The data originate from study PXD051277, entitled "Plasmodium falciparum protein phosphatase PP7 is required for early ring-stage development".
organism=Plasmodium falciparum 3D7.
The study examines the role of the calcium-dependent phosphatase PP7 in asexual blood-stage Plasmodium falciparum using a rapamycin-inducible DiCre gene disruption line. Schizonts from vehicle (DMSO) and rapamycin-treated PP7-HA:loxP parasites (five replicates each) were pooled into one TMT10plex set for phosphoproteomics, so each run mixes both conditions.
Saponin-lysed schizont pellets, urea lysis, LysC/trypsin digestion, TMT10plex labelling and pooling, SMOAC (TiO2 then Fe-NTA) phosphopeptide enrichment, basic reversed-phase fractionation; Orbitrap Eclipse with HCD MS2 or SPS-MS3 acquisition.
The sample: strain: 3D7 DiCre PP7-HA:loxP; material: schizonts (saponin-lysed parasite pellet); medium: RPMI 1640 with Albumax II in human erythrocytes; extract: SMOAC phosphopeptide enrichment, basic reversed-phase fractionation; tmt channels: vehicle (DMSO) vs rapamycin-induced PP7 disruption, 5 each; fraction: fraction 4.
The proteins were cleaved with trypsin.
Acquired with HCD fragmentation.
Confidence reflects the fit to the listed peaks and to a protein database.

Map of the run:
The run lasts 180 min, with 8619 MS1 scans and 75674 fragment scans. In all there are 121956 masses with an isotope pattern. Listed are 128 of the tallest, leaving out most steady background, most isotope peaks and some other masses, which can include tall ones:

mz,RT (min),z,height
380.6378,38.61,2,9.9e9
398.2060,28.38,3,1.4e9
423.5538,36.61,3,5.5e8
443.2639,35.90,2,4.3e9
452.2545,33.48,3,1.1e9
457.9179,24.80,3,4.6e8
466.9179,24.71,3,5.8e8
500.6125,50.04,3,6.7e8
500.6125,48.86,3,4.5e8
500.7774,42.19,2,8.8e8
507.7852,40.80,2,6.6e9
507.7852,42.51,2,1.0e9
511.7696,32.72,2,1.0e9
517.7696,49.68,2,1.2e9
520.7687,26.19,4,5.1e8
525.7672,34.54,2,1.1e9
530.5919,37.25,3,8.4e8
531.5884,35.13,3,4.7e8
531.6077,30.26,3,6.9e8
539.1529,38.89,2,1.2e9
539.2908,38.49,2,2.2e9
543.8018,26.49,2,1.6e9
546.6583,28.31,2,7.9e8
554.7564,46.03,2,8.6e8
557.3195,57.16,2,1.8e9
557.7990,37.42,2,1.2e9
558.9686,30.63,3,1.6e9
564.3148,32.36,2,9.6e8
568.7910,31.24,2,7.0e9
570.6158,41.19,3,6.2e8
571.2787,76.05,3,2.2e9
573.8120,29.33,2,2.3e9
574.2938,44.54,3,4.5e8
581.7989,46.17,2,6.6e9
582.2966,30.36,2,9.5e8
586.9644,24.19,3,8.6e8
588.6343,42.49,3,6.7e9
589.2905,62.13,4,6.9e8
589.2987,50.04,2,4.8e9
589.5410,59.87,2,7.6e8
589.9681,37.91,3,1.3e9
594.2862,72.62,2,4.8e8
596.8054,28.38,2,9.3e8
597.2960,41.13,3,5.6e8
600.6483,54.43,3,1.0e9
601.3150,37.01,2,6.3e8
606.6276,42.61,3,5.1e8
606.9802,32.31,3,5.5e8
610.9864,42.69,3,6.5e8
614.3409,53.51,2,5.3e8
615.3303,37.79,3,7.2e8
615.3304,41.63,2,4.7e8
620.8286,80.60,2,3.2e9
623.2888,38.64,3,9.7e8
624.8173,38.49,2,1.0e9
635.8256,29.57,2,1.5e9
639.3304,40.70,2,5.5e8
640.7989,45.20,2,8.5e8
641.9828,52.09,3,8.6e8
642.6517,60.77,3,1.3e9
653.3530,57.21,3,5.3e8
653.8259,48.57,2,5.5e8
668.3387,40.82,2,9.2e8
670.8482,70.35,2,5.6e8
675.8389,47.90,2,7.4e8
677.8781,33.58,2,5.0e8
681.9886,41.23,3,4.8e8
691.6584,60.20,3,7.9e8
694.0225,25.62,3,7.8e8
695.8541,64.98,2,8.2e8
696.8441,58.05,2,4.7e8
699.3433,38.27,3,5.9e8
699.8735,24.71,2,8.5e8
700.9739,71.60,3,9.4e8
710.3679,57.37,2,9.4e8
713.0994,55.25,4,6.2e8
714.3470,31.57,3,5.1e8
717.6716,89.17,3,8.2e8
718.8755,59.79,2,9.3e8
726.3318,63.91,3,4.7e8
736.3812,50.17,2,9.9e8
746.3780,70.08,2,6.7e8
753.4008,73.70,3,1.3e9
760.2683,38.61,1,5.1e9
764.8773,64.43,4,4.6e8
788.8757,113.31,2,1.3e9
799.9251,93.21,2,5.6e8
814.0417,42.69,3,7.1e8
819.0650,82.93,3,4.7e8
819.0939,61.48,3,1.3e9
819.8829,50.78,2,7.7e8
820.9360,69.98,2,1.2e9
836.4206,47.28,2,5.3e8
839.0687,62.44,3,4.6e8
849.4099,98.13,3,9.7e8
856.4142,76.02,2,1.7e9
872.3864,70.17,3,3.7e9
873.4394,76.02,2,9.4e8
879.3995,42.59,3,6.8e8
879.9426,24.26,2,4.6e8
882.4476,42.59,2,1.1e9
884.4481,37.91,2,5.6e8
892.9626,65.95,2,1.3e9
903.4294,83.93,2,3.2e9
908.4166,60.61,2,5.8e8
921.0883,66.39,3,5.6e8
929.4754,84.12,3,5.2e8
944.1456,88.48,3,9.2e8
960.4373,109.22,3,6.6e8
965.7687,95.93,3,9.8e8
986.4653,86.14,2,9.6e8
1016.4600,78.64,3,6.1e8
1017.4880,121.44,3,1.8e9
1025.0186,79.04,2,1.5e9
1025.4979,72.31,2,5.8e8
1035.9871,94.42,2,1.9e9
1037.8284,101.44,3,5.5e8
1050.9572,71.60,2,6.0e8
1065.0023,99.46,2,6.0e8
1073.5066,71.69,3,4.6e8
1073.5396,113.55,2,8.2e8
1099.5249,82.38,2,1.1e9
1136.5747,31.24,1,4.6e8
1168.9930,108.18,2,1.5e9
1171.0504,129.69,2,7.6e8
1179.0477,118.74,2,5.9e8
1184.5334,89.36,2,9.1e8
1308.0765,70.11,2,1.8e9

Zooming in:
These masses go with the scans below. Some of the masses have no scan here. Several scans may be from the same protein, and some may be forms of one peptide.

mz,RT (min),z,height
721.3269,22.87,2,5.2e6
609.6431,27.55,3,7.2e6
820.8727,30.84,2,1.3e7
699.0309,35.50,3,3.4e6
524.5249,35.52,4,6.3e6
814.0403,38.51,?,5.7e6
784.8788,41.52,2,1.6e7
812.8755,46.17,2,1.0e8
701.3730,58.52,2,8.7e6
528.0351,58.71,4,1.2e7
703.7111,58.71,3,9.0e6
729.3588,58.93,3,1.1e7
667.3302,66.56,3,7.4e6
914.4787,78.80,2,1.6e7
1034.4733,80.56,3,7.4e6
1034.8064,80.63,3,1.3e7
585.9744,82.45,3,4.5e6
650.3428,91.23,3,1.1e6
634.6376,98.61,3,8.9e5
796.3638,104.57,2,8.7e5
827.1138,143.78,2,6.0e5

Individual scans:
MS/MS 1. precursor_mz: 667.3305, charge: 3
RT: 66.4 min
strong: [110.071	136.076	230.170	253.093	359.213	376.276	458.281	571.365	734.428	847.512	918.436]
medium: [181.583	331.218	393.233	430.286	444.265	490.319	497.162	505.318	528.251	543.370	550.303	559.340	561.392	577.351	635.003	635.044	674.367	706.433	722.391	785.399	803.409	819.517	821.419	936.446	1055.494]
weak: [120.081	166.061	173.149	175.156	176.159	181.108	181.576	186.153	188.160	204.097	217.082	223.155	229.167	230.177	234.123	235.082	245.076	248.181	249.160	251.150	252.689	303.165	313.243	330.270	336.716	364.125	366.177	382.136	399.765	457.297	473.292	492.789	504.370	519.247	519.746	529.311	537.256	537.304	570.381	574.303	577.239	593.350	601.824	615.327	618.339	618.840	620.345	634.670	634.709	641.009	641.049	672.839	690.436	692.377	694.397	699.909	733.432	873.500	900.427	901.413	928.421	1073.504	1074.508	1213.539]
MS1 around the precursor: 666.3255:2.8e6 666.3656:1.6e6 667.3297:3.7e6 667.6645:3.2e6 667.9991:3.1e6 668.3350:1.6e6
ID: [+229.1629]-EVIYIHDEDS[+79.9663]NK[+229.1629] (firm, 99%)
Fragment ions:
m/z 110.07: imm(H)
m/z 136.08: imm(Y)
m/z 217.08: internal DE-CO
m/z 223.16: internal IH-CO
m/z 230.17: intact tag
m/z 245.08: internal DE
m/z 251.15: internal IH
m/z 253.09: internal HD
m/z 331.22: a1
m/z 359.21: b1
m/z 364.13: internal HDE-H2O
m/z 366.18: internal IHD
m/z 376.28: y1
m/z 382.14: internal HDE
m/z 430.29: a2
m/z 458.28: b2
m/z 473.29: y2-NH3
m/z 490.32: y2
m/z 492.79: b6^2
m/z 497.16: internal HDED
m/z 528.25: y7-H3PO4^2
m/z 543.37: a3
m/z 550.30: b7^2
m/z 559.34: y3-H3PO4
m/z 571.37: b3
m/z 577.24: y7^2
m/z 634.67: parent-H3PO4^3
m/z 674.37: y4-H3PO4
m/z 706.43: a4
m/z 734.43: b4
m/z 803.41: y5-H3PO4
m/z 819.52: a5
m/z 847.51: b5
m/z 918.44: y6-H3PO4
m/z 1055.49: y7-H3PO4

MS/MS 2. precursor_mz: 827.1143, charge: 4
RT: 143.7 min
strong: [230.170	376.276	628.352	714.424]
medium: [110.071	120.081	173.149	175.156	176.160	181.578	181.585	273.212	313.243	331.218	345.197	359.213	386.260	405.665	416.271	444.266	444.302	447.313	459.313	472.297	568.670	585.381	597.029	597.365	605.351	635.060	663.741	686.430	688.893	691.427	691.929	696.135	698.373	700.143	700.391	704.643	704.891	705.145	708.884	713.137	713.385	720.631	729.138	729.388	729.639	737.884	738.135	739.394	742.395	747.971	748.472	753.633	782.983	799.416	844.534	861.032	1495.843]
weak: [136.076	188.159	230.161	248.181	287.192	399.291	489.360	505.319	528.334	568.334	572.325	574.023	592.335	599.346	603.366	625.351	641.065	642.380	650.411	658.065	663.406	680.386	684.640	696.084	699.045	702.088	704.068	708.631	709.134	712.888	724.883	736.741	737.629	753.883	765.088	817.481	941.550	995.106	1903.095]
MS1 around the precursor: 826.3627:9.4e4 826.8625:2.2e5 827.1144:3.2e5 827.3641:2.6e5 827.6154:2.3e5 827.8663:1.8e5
ID: none found

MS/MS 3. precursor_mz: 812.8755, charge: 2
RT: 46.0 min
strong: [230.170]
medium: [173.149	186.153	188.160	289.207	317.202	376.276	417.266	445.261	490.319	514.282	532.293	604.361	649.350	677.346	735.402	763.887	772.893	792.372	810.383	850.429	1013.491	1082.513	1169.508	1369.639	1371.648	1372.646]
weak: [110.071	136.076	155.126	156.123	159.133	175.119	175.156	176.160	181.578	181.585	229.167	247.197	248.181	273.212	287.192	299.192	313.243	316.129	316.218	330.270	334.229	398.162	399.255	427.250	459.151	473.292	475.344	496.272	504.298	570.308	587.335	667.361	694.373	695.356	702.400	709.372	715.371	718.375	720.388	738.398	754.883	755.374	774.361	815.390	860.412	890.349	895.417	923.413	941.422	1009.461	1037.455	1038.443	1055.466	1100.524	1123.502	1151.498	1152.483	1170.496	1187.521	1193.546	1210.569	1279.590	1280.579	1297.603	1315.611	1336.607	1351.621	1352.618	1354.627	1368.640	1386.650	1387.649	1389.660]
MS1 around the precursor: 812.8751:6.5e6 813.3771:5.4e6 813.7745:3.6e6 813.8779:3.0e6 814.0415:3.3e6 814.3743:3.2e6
ID: [+229.1629]-SQS[+79.9663]YDMNNK[+229.1629] (firm, 99%)
Fragment ions:
m/z 136.08: imm(Y)
m/z 230.17: intact tag
m/z 289.21: a1
m/z 317.20: b1
m/z 376.28: y1
m/z 417.27: a2
m/z 427.25: b2-H2O
m/z 445.26: b2
m/z 473.29: y2-NH3
m/z 490.32: y2
m/z 514.28: b3-H3PO4
m/z 587.34: y3-NH3
m/z 604.36: y3
m/z 677.35: b4-H3PO4
m/z 718.38: y4-NH3
m/z 735.40: y4
m/z 763.89: parent-H3PO4^2
m/z 792.37: b5-H3PO4
m/z 850.43: y5
m/z 890.35: b5
m/z 923.41: b6-H3PO4
m/z 1013.49: y6
m/z 1037.46: b7-H3PO4
m/z 1082.51: y7-H3PO4
m/z 1151.50: b8-H3PO4
m/z 1210.57: y8-H3PO4

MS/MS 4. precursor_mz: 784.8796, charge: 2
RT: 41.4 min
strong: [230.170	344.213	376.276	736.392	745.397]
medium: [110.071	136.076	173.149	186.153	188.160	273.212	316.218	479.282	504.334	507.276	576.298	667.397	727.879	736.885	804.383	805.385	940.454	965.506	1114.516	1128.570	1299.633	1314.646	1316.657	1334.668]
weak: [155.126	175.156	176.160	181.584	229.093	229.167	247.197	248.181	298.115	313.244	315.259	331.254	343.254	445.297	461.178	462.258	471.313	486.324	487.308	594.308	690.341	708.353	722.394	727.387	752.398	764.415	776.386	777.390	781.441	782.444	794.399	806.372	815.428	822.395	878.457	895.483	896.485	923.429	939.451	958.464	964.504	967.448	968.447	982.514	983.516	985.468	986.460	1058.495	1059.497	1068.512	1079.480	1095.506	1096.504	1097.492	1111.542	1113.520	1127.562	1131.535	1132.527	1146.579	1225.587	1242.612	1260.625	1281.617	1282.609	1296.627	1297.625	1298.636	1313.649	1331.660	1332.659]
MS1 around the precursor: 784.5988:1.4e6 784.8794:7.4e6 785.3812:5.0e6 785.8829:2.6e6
ID: [+229.1629]-NYS[+79.9663]NNYQK[+229.1629] (firm, 99%)
Fragment ions:
m/z 136.08: imm(Y)
m/z 230.17: intact tag
m/z 316.22: a1
m/z 344.21: b1
m/z 376.28: y1
m/z 479.28: a2
m/z 486.32: y2-H2O
m/z 487.31: y2-NH3
m/z 504.33: y2
m/z 507.28: b2
m/z 576.30: b3-H3PO4
m/z 667.40: y3
m/z 690.34: b4-H3PO4
m/z 764.42: y4-NH3
m/z 781.44: y4
m/z 804.38: b5-H3PO4
m/z 878.46: y5-NH3
m/z 895.48: y5
m/z 896.49: y5 isotope
m/z 964.50: y6-H3PO4
m/z 967.45: b6-H3PO4
m/z 1095.51: b7-H3PO4
m/z 1127.56: y7-H3PO4

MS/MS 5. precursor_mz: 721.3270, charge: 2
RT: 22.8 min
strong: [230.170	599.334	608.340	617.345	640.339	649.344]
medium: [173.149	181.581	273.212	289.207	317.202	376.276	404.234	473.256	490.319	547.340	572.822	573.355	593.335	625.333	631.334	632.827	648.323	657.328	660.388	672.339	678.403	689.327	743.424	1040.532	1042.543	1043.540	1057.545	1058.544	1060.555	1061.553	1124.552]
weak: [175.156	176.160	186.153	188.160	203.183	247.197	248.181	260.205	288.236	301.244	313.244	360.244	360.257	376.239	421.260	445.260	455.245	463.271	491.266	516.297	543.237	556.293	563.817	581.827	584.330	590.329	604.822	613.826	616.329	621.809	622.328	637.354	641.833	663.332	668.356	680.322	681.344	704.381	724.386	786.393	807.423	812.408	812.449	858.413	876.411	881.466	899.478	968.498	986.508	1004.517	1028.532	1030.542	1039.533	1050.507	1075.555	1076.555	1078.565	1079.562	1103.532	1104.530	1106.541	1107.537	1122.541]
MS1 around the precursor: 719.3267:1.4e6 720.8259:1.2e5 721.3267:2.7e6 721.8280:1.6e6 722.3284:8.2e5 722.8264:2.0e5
ID: [+229.1629]-SSS[+79.9663]M[+15.9949]SM[+15.9949]NK[+229.1629] (fair, 65%); else [+229.1629]-SSSM[+15.9949]S[+79.9663]M[+15.9949]NK[+229.1629] (speculative, 25%)
The fragments leave the site open.
Fragment ions (best match):
m/z 230.17: intact tag
m/z 289.21: a1
m/z 317.20: b1
m/z 376.24: a2
m/z 376.28: y1
m/z 404.23: b2
m/z 473.26: b3-H3PO4
m/z 490.32: y2
m/z 543.24: a3
m/z 573.36: y3-CH4SO
m/z 637.35: y3
m/z 660.39: y4-CH4SO
m/z 672.34: parent-H3PO4^2
m/z 689.33: parent-CH4SO^2
m/z 724.39: y4
m/z 807.42: y5-CH4SO

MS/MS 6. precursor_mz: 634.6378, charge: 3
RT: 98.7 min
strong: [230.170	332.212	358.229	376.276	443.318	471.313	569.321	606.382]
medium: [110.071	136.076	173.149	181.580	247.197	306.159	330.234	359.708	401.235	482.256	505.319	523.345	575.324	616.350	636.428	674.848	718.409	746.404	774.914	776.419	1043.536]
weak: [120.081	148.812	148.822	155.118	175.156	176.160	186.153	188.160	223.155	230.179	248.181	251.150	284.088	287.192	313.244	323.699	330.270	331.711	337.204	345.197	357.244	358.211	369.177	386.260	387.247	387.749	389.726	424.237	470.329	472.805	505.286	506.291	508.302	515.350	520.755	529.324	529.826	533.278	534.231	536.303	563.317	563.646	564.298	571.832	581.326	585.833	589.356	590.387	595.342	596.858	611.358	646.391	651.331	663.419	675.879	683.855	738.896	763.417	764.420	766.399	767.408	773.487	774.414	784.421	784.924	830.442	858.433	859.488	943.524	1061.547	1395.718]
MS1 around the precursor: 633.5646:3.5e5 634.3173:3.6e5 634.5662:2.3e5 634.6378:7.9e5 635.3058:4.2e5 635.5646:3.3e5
ID: [+229.1629]-GNYS[+79.9663]IIS[+79.9663]DMRK[+229.1629] (firm, 99%)
Fragment ions:
m/z 136.08: imm(Y)
m/z 230.17: intact tag
m/z 287.19: b1
m/z 323.70: y3-NH3^2
m/z 332.21: y3^2
m/z 376.28: y1
m/z 389.73: y4^2
m/z 401.24: b2
m/z 424.24: y5-H3PO4^2
m/z 515.35: y2-NH3
m/z 536.30: a3
m/z 564.30: b3
m/z 646.39: y3-NH3
m/z 663.42: y3
m/z 746.40: b5-H3PO4
m/z 859.49: b6-H3PO4

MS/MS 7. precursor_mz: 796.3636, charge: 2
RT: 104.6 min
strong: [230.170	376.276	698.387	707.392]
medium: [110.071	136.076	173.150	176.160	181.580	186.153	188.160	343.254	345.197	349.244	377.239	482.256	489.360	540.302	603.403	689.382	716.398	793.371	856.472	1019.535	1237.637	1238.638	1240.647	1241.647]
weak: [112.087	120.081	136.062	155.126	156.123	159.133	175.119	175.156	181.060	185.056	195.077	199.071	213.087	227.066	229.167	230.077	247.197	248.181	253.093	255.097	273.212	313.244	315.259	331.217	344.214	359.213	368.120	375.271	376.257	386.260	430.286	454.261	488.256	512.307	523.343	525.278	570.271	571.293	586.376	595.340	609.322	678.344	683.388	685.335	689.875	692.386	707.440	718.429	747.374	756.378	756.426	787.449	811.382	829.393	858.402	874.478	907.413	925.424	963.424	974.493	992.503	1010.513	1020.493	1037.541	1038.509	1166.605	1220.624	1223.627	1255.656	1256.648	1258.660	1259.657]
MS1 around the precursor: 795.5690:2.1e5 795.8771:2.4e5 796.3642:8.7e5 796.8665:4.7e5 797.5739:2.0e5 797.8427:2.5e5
ID: [+229.1629]-FYS[+79.9663]S[+79.9663]DNIK[+229.1629] (firm, 98%)
Fragment ions:
m/z 120.08: imm(F)
m/z 136.08: imm(Y)
m/z 230.17: intact tag
m/z 349.24: a1
m/z 376.28: y1
m/z 377.24: b1
m/z 489.36: y2
m/z 512.31: a2
m/z 540.30: b2
m/z 586.38: y3-NH3
m/z 603.40: y3
m/z 609.32: b3-H3PO4
m/z 718.43: y4
m/z 747.37: parent-H3PO4^2
m/z 787.45: y5-H3PO4

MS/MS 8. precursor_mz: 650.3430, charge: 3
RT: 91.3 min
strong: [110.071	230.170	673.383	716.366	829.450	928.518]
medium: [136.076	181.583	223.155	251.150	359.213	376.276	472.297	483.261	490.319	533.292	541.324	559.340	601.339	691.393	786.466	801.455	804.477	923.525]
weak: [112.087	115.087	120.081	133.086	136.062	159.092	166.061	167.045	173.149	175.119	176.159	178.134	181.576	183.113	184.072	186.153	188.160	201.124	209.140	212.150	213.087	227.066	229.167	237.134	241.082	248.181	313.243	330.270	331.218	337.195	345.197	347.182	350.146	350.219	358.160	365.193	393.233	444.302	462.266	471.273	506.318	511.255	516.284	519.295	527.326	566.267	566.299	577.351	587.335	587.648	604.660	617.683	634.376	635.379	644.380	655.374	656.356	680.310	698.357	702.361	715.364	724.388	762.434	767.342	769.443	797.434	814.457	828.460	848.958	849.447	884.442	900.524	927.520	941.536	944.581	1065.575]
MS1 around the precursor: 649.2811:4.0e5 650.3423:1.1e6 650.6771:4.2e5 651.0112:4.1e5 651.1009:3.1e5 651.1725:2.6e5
ID: [+229.1629]-EIEDIVHINS[+79.9663]NK[+229.1629] (firm, 99%)
Fragment ions:
m/z 110.07: imm(H)
m/z 209.14: internal VH-CO
m/z 223.16: internal HI-CO
m/z 230.17: intact tag
m/z 237.13: internal VH
m/z 251.15: internal HI
m/z 331.22: a1
m/z 337.20: y4-H3PO4^2
m/z 350.22: internal IVH
m/z 358.16: internal IED
m/z 359.21: b1
m/z 365.19: internal HIN
m/z 376.28: y1
m/z 444.30: a2
m/z 462.27: y6-H3PO4^2
m/z 472.30: b2
m/z 490.32: y2
m/z 511.26: y6^2
m/z 533.29: b7^2
m/z 559.34: y3-H3PO4
m/z 601.34: b3
m/z 617.68: parent-H3PO4^3
m/z 673.38: y4-H3PO4
m/z 698.36: b4-H2O
m/z 716.37: b4
m/z 786.47: y5-H3PO4
m/z 801.46: a5
m/z 829.45: b5
m/z 884.44: y5
m/z 900.52: a6
m/z 923.53: y6-H3PO4
m/z 928.52: b6
m/z 1065.58: b7

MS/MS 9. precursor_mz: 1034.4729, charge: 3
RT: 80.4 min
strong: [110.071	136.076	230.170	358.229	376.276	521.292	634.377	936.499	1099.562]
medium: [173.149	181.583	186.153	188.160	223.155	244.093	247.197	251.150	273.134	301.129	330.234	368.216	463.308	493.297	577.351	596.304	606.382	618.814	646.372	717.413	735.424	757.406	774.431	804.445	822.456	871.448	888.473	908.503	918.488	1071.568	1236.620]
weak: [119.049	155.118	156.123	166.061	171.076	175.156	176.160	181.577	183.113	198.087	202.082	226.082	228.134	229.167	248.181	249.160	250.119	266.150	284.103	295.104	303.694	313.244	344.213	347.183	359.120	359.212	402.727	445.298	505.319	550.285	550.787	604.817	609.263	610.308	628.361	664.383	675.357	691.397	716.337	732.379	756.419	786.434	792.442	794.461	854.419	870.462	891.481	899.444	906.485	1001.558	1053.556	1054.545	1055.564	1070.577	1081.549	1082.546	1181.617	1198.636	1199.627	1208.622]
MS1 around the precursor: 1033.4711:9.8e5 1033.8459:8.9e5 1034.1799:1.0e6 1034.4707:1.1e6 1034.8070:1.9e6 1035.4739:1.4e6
ID: [+229.1629]-QYITSNYHINEDQS[+79.9663]INQS[+79.9663]NSK[+229.1629] (firm, 99%)
Fragment ions:
m/z 110.07: imm(H)
m/z 136.08: imm(Y)
m/z 202.08: internal SN
m/z 223.16: y2-H2O^2
m/z 226.08: internal NE-H2O
m/z 228.13: internal IN
m/z 230.17: intact tag
m/z 244.09: internal NE
m/z 251.15: internal HI
m/z 273.13: internal YH-CO
m/z 301.13: internal YH
m/z 330.23: a1
m/z 358.23: b1
m/z 359.12: internal NED
m/z 376.28: y1
m/z 445.30: y2-H2O
m/z 463.31: y2
m/z 493.30: a2
m/z 521.29: b2
m/z 577.35: y3
m/z 606.38: a3
m/z 618.81: b8^2
m/z 634.38: b3
m/z 646.37: y4-H3PO4
m/z 675.36: b9^2
m/z 717.41: b4-H2O
m/z 732.38: b10^2
m/z 735.42: b4
m/z 774.43: y5-H3PO4
m/z 794.46: a5
m/z 804.45: b5-H2O
m/z 822.46: b5
m/z 854.42: b12^2
m/z 888.47: y6-H3PO4
m/z 908.50: a6
m/z 918.49: b6-H2O
m/z 936.50: b6
m/z 1001.56: y7-H3PO4
m/z 1071.57: a7
m/z 1081.55: b7-H2O
m/z 1082.55: b7-NH3
m/z 1099.56: b7
m/z 1208.62: a8
m/z 1236.62: b8

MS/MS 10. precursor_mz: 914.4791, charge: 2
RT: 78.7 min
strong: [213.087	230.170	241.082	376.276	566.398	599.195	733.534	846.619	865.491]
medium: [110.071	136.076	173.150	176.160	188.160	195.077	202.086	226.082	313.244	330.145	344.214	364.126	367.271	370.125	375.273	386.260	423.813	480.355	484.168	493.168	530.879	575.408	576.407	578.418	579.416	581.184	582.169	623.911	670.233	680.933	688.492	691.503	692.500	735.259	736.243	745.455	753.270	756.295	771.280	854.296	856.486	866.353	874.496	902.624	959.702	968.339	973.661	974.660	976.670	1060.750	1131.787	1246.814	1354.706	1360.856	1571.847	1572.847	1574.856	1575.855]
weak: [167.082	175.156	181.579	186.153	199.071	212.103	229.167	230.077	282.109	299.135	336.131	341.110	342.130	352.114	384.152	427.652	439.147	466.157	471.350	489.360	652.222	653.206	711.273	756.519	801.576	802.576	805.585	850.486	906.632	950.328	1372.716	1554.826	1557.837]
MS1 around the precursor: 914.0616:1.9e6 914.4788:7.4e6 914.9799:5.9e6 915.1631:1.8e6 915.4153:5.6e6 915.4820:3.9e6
ID: [+42.0106]-S[+79.9663]EENDATLIK[+229.1629]K[+229.1629] (firm, 99%)
Fragment ions:
m/z 230.08: internal ND
m/z 230.17: intact tag
m/z 241.08: b2-H3PO4
m/z 370.13: b3-H3PO4
m/z 376.28: y1
m/z 471.35: internal IK[+229.1629]
m/z 484.17: b4-H3PO4
m/z 530.88: y5^2
m/z 566.40: y6^2
m/z 599.20: b5-H3PO4
m/z 623.91: y7^2
m/z 670.23: b6-H3PO4
m/z 680.93: y8^2
m/z 733.53: y2
m/z 745.46: y9^2
m/z 771.28: b7-H3PO4
m/z 846.62: y3
m/z 865.49: parent-H3PO4^2
m/z 959.70: y4
m/z 1060.75: y5
m/z 1131.79: y6
m/z 1246.81: y7
m/z 1354.71: b10-H3PO4
m/z 1360.86: y8

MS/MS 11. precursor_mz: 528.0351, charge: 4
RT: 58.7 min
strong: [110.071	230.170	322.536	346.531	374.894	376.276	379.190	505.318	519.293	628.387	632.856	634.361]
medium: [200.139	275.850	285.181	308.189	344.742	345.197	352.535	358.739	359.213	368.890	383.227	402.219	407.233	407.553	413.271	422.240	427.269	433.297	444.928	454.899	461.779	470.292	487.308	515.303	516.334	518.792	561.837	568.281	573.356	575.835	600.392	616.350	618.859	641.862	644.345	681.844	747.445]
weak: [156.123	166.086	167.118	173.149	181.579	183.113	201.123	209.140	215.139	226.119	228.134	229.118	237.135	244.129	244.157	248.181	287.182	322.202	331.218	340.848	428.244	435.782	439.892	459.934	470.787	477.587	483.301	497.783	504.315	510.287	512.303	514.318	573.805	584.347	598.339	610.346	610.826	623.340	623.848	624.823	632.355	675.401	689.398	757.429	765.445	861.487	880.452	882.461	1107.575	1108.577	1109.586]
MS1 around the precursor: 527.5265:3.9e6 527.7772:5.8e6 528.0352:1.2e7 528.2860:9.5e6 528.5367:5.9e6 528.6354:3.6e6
ID: [+229.1629]-EK[+229.1629]HS[+79.9663]DINIEEK[+229.1629] (firm, 99%)
Fragment ions:
m/z 110.07: imm(H)
m/z 200.14: internal IN-CO
m/z 201.12: internal DI-CO
m/z 228.13: internal IN
m/z 229.12: internal DI
m/z 230.17: intact tag
m/z 244.16: y2-H2O^2
m/z 285.18: b3^3
m/z 331.22: a1
m/z 340.85: b4^3
m/z 358.74: b2^2
m/z 359.21: b1
m/z 376.28: y1
m/z 379.19: b5^3
m/z 422.24: y5-H2O^2
m/z 427.27: b3^2
m/z 454.90: b7^3
m/z 461.78: b4-H3PO4^2
m/z 487.31: y2-H2O
m/z 505.32: y2
m/z 519.29: b5-H3PO4^2
m/z 568.28: b5^2
m/z 575.84: b6-H3PO4^2
m/z 616.35: y3-H2O
m/z 624.82: b6^2
m/z 632.86: b7-H3PO4^2
m/z 634.36: y3
m/z 681.84: b7^2
m/z 689.40: b8-H3PO4^2
m/z 747.45: y4
m/z 861.49: y5

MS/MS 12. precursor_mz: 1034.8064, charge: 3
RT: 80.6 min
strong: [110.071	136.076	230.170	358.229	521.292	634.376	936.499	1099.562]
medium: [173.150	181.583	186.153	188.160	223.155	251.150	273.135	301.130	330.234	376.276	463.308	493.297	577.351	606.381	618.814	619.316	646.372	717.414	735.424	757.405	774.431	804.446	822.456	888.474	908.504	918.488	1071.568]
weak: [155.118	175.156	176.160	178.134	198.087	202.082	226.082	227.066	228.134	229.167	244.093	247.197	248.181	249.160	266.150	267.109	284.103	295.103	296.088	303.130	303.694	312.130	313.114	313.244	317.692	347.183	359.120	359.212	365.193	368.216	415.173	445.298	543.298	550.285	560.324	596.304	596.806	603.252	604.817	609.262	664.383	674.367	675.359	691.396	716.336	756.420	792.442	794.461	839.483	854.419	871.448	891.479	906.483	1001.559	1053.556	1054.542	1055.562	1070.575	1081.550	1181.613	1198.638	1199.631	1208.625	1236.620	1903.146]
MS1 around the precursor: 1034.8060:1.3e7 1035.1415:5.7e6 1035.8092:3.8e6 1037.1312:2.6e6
ID: [+229.1629]-QYITSNYHINEDQS[+79.9663]INQS[+79.9663]NSK[+229.1629] selected as M+1 (firm, 99%)
Fragment ions:
m/z 110.07: imm(H)
m/z 136.08: imm(Y)
m/z 202.08: internal SN
m/z 223.16: y2-H2O^2
m/z 226.08: internal NE-H2O
m/z 228.13: internal IN
m/z 230.17: intact tag
m/z 244.09: internal NE
m/z 251.15: internal HI
m/z 273.14: internal YH-CO
m/z 301.13: internal YH
m/z 303.13: internal TSN
m/z 330.23: a1
m/z 358.23: b1
m/z 359.12: internal NED
m/z 365.19: internal HIN
m/z 376.28: y1
m/z 415.17: internal NYH
m/z 445.30: y2-H2O
m/z 463.31: y2
m/z 493.30: a2
m/z 521.29: b2
m/z 560.32: y3-NH3
m/z 577.35: y3
m/z 606.38: a3
m/z 618.81: b8^2
m/z 619.32: b8^2 isotope
m/z 634.38: b3
m/z 646.37: y4-H3PO4
m/z 675.36: b9^2
m/z 717.41: b4-H2O
m/z 735.42: b4
m/z 774.43: y5-H3PO4
m/z 794.46: a5
m/z 804.45: b5-H2O
m/z 822.46: b5
m/z 854.42: b12^2
m/z 888.47: y6-H3PO4
m/z 908.50: a6
m/z 918.49: b6-H2O
m/z 936.50: b6
m/z 1001.56: y7-H3PO4
m/z 1071.57: a7
m/z 1081.55: b7-H2O
m/z 1099.56: b7
m/z 1208.63: a8
m/z 1236.62: b8

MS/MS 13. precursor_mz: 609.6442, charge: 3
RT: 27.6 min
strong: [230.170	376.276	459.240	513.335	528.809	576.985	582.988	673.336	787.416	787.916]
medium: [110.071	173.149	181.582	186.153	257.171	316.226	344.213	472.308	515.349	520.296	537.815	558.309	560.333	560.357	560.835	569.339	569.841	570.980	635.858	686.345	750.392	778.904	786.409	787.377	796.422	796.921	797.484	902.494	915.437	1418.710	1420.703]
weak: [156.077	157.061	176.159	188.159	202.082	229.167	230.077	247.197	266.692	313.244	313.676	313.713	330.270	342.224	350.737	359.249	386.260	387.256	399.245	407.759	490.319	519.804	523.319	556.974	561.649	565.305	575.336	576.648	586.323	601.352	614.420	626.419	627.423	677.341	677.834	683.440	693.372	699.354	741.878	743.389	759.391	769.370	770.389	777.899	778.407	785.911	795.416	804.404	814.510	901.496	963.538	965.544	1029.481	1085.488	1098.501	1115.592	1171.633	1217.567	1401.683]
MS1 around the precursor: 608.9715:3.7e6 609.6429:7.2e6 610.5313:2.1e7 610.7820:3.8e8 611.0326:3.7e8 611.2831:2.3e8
ID: [+229.1629]-NDVDNQNS[+79.9663]VRK[+229.1629] (firm, 99%)
Fragment ions:
m/z 202.08: internal DN-CO
m/z 230.08: internal DN
m/z 230.17: intact tag
m/z 266.69: y2^2
m/z 316.23: y3^2
m/z 344.21: b1
m/z 350.74: y4-H3PO4^2
m/z 359.25: y1-NH3
m/z 376.28: y1
m/z 407.76: y5-H3PO4^2
m/z 459.24: b2
m/z 515.35: y2-NH3
m/z 528.81: y7-H3PO4^2
m/z 558.31: b3
m/z 576.99: parent-H3PO4^3
m/z 586.32: y8-H3PO4^2
m/z 614.42: y3-NH3
m/z 635.86: y9-H3PO4^2
m/z 673.34: b4
m/z 677.34: b10-H3PO4^2
m/z 693.37: y10-H3PO4^2
m/z 769.37: b5-H2O
m/z 787.38: b5
m/z 814.51: y5-H3PO4
m/z 915.44: b6
m/z 1029.48: b7
m/z 1098.50: b8-H3PO4
m/z 1171.63: y8-H3PO4

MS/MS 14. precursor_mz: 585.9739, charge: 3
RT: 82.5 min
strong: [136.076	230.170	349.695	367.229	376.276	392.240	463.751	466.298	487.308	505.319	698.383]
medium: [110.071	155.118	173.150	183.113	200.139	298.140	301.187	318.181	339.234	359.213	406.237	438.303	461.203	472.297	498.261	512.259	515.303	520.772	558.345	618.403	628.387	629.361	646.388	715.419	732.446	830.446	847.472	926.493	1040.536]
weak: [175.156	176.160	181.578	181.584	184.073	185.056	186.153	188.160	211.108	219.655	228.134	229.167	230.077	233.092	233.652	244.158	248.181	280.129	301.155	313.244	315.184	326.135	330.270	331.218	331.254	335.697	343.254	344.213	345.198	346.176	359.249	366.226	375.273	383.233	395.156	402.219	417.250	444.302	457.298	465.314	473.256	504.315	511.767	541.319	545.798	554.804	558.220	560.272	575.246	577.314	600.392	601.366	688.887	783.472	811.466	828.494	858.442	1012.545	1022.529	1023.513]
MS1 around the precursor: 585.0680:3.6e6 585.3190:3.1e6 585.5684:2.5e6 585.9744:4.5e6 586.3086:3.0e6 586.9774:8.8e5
ID: [+229.1629]-HVYS[+79.9663]LDNLEK[+229.1629] (firm, 99%)
Fragment ions:
m/z 110.07: imm(H)
m/z 136.08: imm(Y)
m/z 200.14: internal NL-CO
m/z 228.13: internal NL
m/z 230.08: internal DN
m/z 230.17: intact tag
m/z 233.65: b2^2
m/z 244.16: y2-H2O^2
m/z 315.18: b3^2
m/z 339.23: a1
m/z 349.70: b4-H3PO4^2
m/z 359.25: y1-NH3
m/z 367.23: b1
m/z 376.28: y1
m/z 406.24: b5-H3PO4^2
m/z 438.30: a2
m/z 463.75: b6-H3PO4^2
m/z 466.30: b2
m/z 487.31: y2-H2O
m/z 505.32: y2
m/z 520.77: b7-H3PO4^2
m/z 577.31: b8-H3PO4^2
m/z 600.39: y3-H2O
m/z 601.37: a3
m/z 618.40: y3
m/z 629.36: b3
m/z 698.38: b4-H3PO4
m/z 715.42: y4-NH3
m/z 732.45: y4
m/z 811.47: b5-H3PO4
m/z 830.45: y5-NH3
m/z 847.47: y5
m/z 926.49: b6-H3PO4
m/z 1040.54: b7-H3PO4

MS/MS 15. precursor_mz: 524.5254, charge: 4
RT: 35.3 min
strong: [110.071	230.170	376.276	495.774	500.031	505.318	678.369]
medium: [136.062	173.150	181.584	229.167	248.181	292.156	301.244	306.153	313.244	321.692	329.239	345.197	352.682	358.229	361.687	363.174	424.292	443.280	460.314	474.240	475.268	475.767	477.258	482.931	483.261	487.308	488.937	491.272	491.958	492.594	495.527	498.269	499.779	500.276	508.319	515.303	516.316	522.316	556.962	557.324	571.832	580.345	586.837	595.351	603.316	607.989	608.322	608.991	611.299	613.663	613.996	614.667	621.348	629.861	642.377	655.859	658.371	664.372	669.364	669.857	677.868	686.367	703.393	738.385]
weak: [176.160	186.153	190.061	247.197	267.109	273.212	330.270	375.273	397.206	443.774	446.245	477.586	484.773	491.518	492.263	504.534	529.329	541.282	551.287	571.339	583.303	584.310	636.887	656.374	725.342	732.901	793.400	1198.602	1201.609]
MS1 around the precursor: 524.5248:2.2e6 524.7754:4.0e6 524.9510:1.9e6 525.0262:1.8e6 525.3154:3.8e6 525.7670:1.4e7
ID: [+229.1629]-DEHNIQS[+79.9663]DNK[+229.1629]K[+229.1629] (firm, 99%)
Fragment ions:
m/z 110.07: imm(H)
m/z 230.17: intact tag
m/z 306.15: b3^2
m/z 345.20: b1
m/z 363.17: b4^2
m/z 376.28: y1
m/z 424.29: y3^2
m/z 446.25: a2
m/z 474.24: b2
m/z 500.03: parent-H3PO4^4
m/z 516.32: y5-H3PO4^2
m/z 541.28: y9^3
m/z 580.35: y6-H3PO4^2
m/z 583.30: a3
m/z 611.30: b3
m/z 636.89: y7-H3PO4^2
m/z 725.34: b4

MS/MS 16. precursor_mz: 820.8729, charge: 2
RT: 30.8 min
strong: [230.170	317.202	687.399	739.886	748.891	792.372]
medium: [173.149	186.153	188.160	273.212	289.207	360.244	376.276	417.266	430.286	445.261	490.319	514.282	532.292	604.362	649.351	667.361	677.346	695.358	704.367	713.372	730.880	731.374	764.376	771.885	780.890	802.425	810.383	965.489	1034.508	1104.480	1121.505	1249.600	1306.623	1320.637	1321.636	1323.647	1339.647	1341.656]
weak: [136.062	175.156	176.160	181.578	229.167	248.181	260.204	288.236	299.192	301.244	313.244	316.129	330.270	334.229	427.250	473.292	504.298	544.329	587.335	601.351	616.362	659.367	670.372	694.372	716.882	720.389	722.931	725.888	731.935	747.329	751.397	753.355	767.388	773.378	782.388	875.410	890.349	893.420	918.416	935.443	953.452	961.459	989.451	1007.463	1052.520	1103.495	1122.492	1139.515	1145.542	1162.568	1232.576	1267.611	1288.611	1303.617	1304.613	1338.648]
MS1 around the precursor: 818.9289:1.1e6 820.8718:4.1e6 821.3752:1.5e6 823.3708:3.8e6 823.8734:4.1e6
Relative to scan 3, this peptide measures about 15.99 Da heavier. Shared peaks include that scan's b1, b2, b5, y1, y2 and y3. Moved by the same mass: scan 3's y4 to 751.40.
ID: [+229.1629]-SQS[+79.9663]YDM[+15.9949]NNK[+229.1629] (firm, 99%)
Fragment ions:
m/z 230.17: intact tag
m/z 289.21: a1
m/z 317.20: b1
m/z 376.28: y1
m/z 417.27: a2
m/z 427.25: b2-H2O
m/z 445.26: b2
m/z 473.29: y2-NH3
m/z 490.32: y2
m/z 514.28: b3-H3PO4
m/z 587.34: y3-NH3
m/z 604.36: y3
m/z 677.35: b4-H3PO4
m/z 687.40: y4-CH4SO
m/z 751.40: y4
m/z 771.89: parent-H3PO4^2
m/z 792.37: b5-H3PO4
m/z 802.43: y5-CH4SO
m/z 890.35: b5
m/z 965.49: y6-CH4SO

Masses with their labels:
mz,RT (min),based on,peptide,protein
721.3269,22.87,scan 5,[+229.1629]-SSS[+79.9663]M[+15.9949]SM[+15.9949]NK[+229.1629] (site uncertain),Uncharacterized protein (C0H5A6)
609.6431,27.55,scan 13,[+229.1629]-NDVDNQNS[+79.9663]VRK[+229.1629],Uncharacterized protein (C0H5A6)
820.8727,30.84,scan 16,[+229.1629]-SQS[+79.9663]YDM[+15.9949]NNK[+229.1629],Uncharacterized protein (C0H5A6)
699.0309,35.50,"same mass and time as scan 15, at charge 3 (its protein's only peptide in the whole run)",[+229.1629]-DEHNIQS[+79.9663]DNK[+229.1629]K[+229.1629],Uncharacterized protein (Q8ILN4) (rests on one peptide)
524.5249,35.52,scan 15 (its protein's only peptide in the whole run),[+229.1629]-DEHNIQS[+79.9663]DNK[+229.1629]K[+229.1629],Uncharacterized protein (Q8ILN4) (rests on one peptide)
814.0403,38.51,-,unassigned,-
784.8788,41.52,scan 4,[+229.1629]-NYS[+79.9663]NNYQK[+229.1629],Uncharacterized protein (C0H5A6)
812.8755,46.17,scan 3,[+229.1629]-SQS[+79.9663]YDMNNK[+229.1629],Uncharacterized protein (C0H5A6)
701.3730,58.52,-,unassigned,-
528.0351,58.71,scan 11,[+229.1629]-EK[+229.1629]HS[+79.9663]DINIEEK[+229.1629],Uncharacterized protein (C0H5A6)
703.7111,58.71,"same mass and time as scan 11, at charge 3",[+229.1629]-EK[+229.1629]HS[+79.9663]DINIEEK[+229.1629],Uncharacterized protein (C0H5A6)
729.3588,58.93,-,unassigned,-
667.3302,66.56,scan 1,[+229.1629]-EVIYIHDEDS[+79.9663]NK[+229.1629],Uncharacterized protein (C0H5A6)
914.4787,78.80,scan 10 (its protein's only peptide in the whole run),[+42.0106]-S[+79.9663]EENDATLIK[+229.1629]K[+229.1629],"Queuine tRNA-ribosyltransferase, putative (Q8IBS6) (rests on one peptide)"
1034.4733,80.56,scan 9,[+229.1629]-QYITSNYHINEDQS[+79.9663]INQS[+79.9663]NSK[+229.1629],Uncharacterized protein (C0H5A6)
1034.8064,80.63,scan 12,[+229.1629]-QYITSNYHINEDQS[+79.9663]INQS[+79.9663]NSK[+229.1629] selected as M+1,Uncharacterized protein (C0H5A6)
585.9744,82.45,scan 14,[+229.1629]-HVYS[+79.9663]LDNLEK[+229.1629],Uncharacterized protein (C0H5A6)
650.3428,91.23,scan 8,[+229.1629]-EIEDIVHINS[+79.9663]NK[+229.1629],Uncharacterized protein (C0H5A6)
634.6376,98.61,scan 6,[+229.1629]-GNYS[+79.9663]IIS[+79.9663]DMRK[+229.1629],Uncharacterized protein (C0H5A6)
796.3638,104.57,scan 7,[+229.1629]-FYS[+79.9663]S[+79.9663]DNIK[+229.1629],Uncharacterized protein (C0H5A6)
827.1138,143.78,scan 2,unassigned,-

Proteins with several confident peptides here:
- Scans 1, 3, 4, 5, 6, 7, 8, 9, 11, 12, 13, 14 and 16: 11 peptides of Uncharacterized protein (PF3D7_1308400, C0H5A6). These scans cover residues 701-709, 751-758, 861-871, 920-927, 1187-1196, 1210-1230, 1275-1285, 1365-1376, 3019-3029, 3416-3427 and 4387-4394 of its 6147 residues.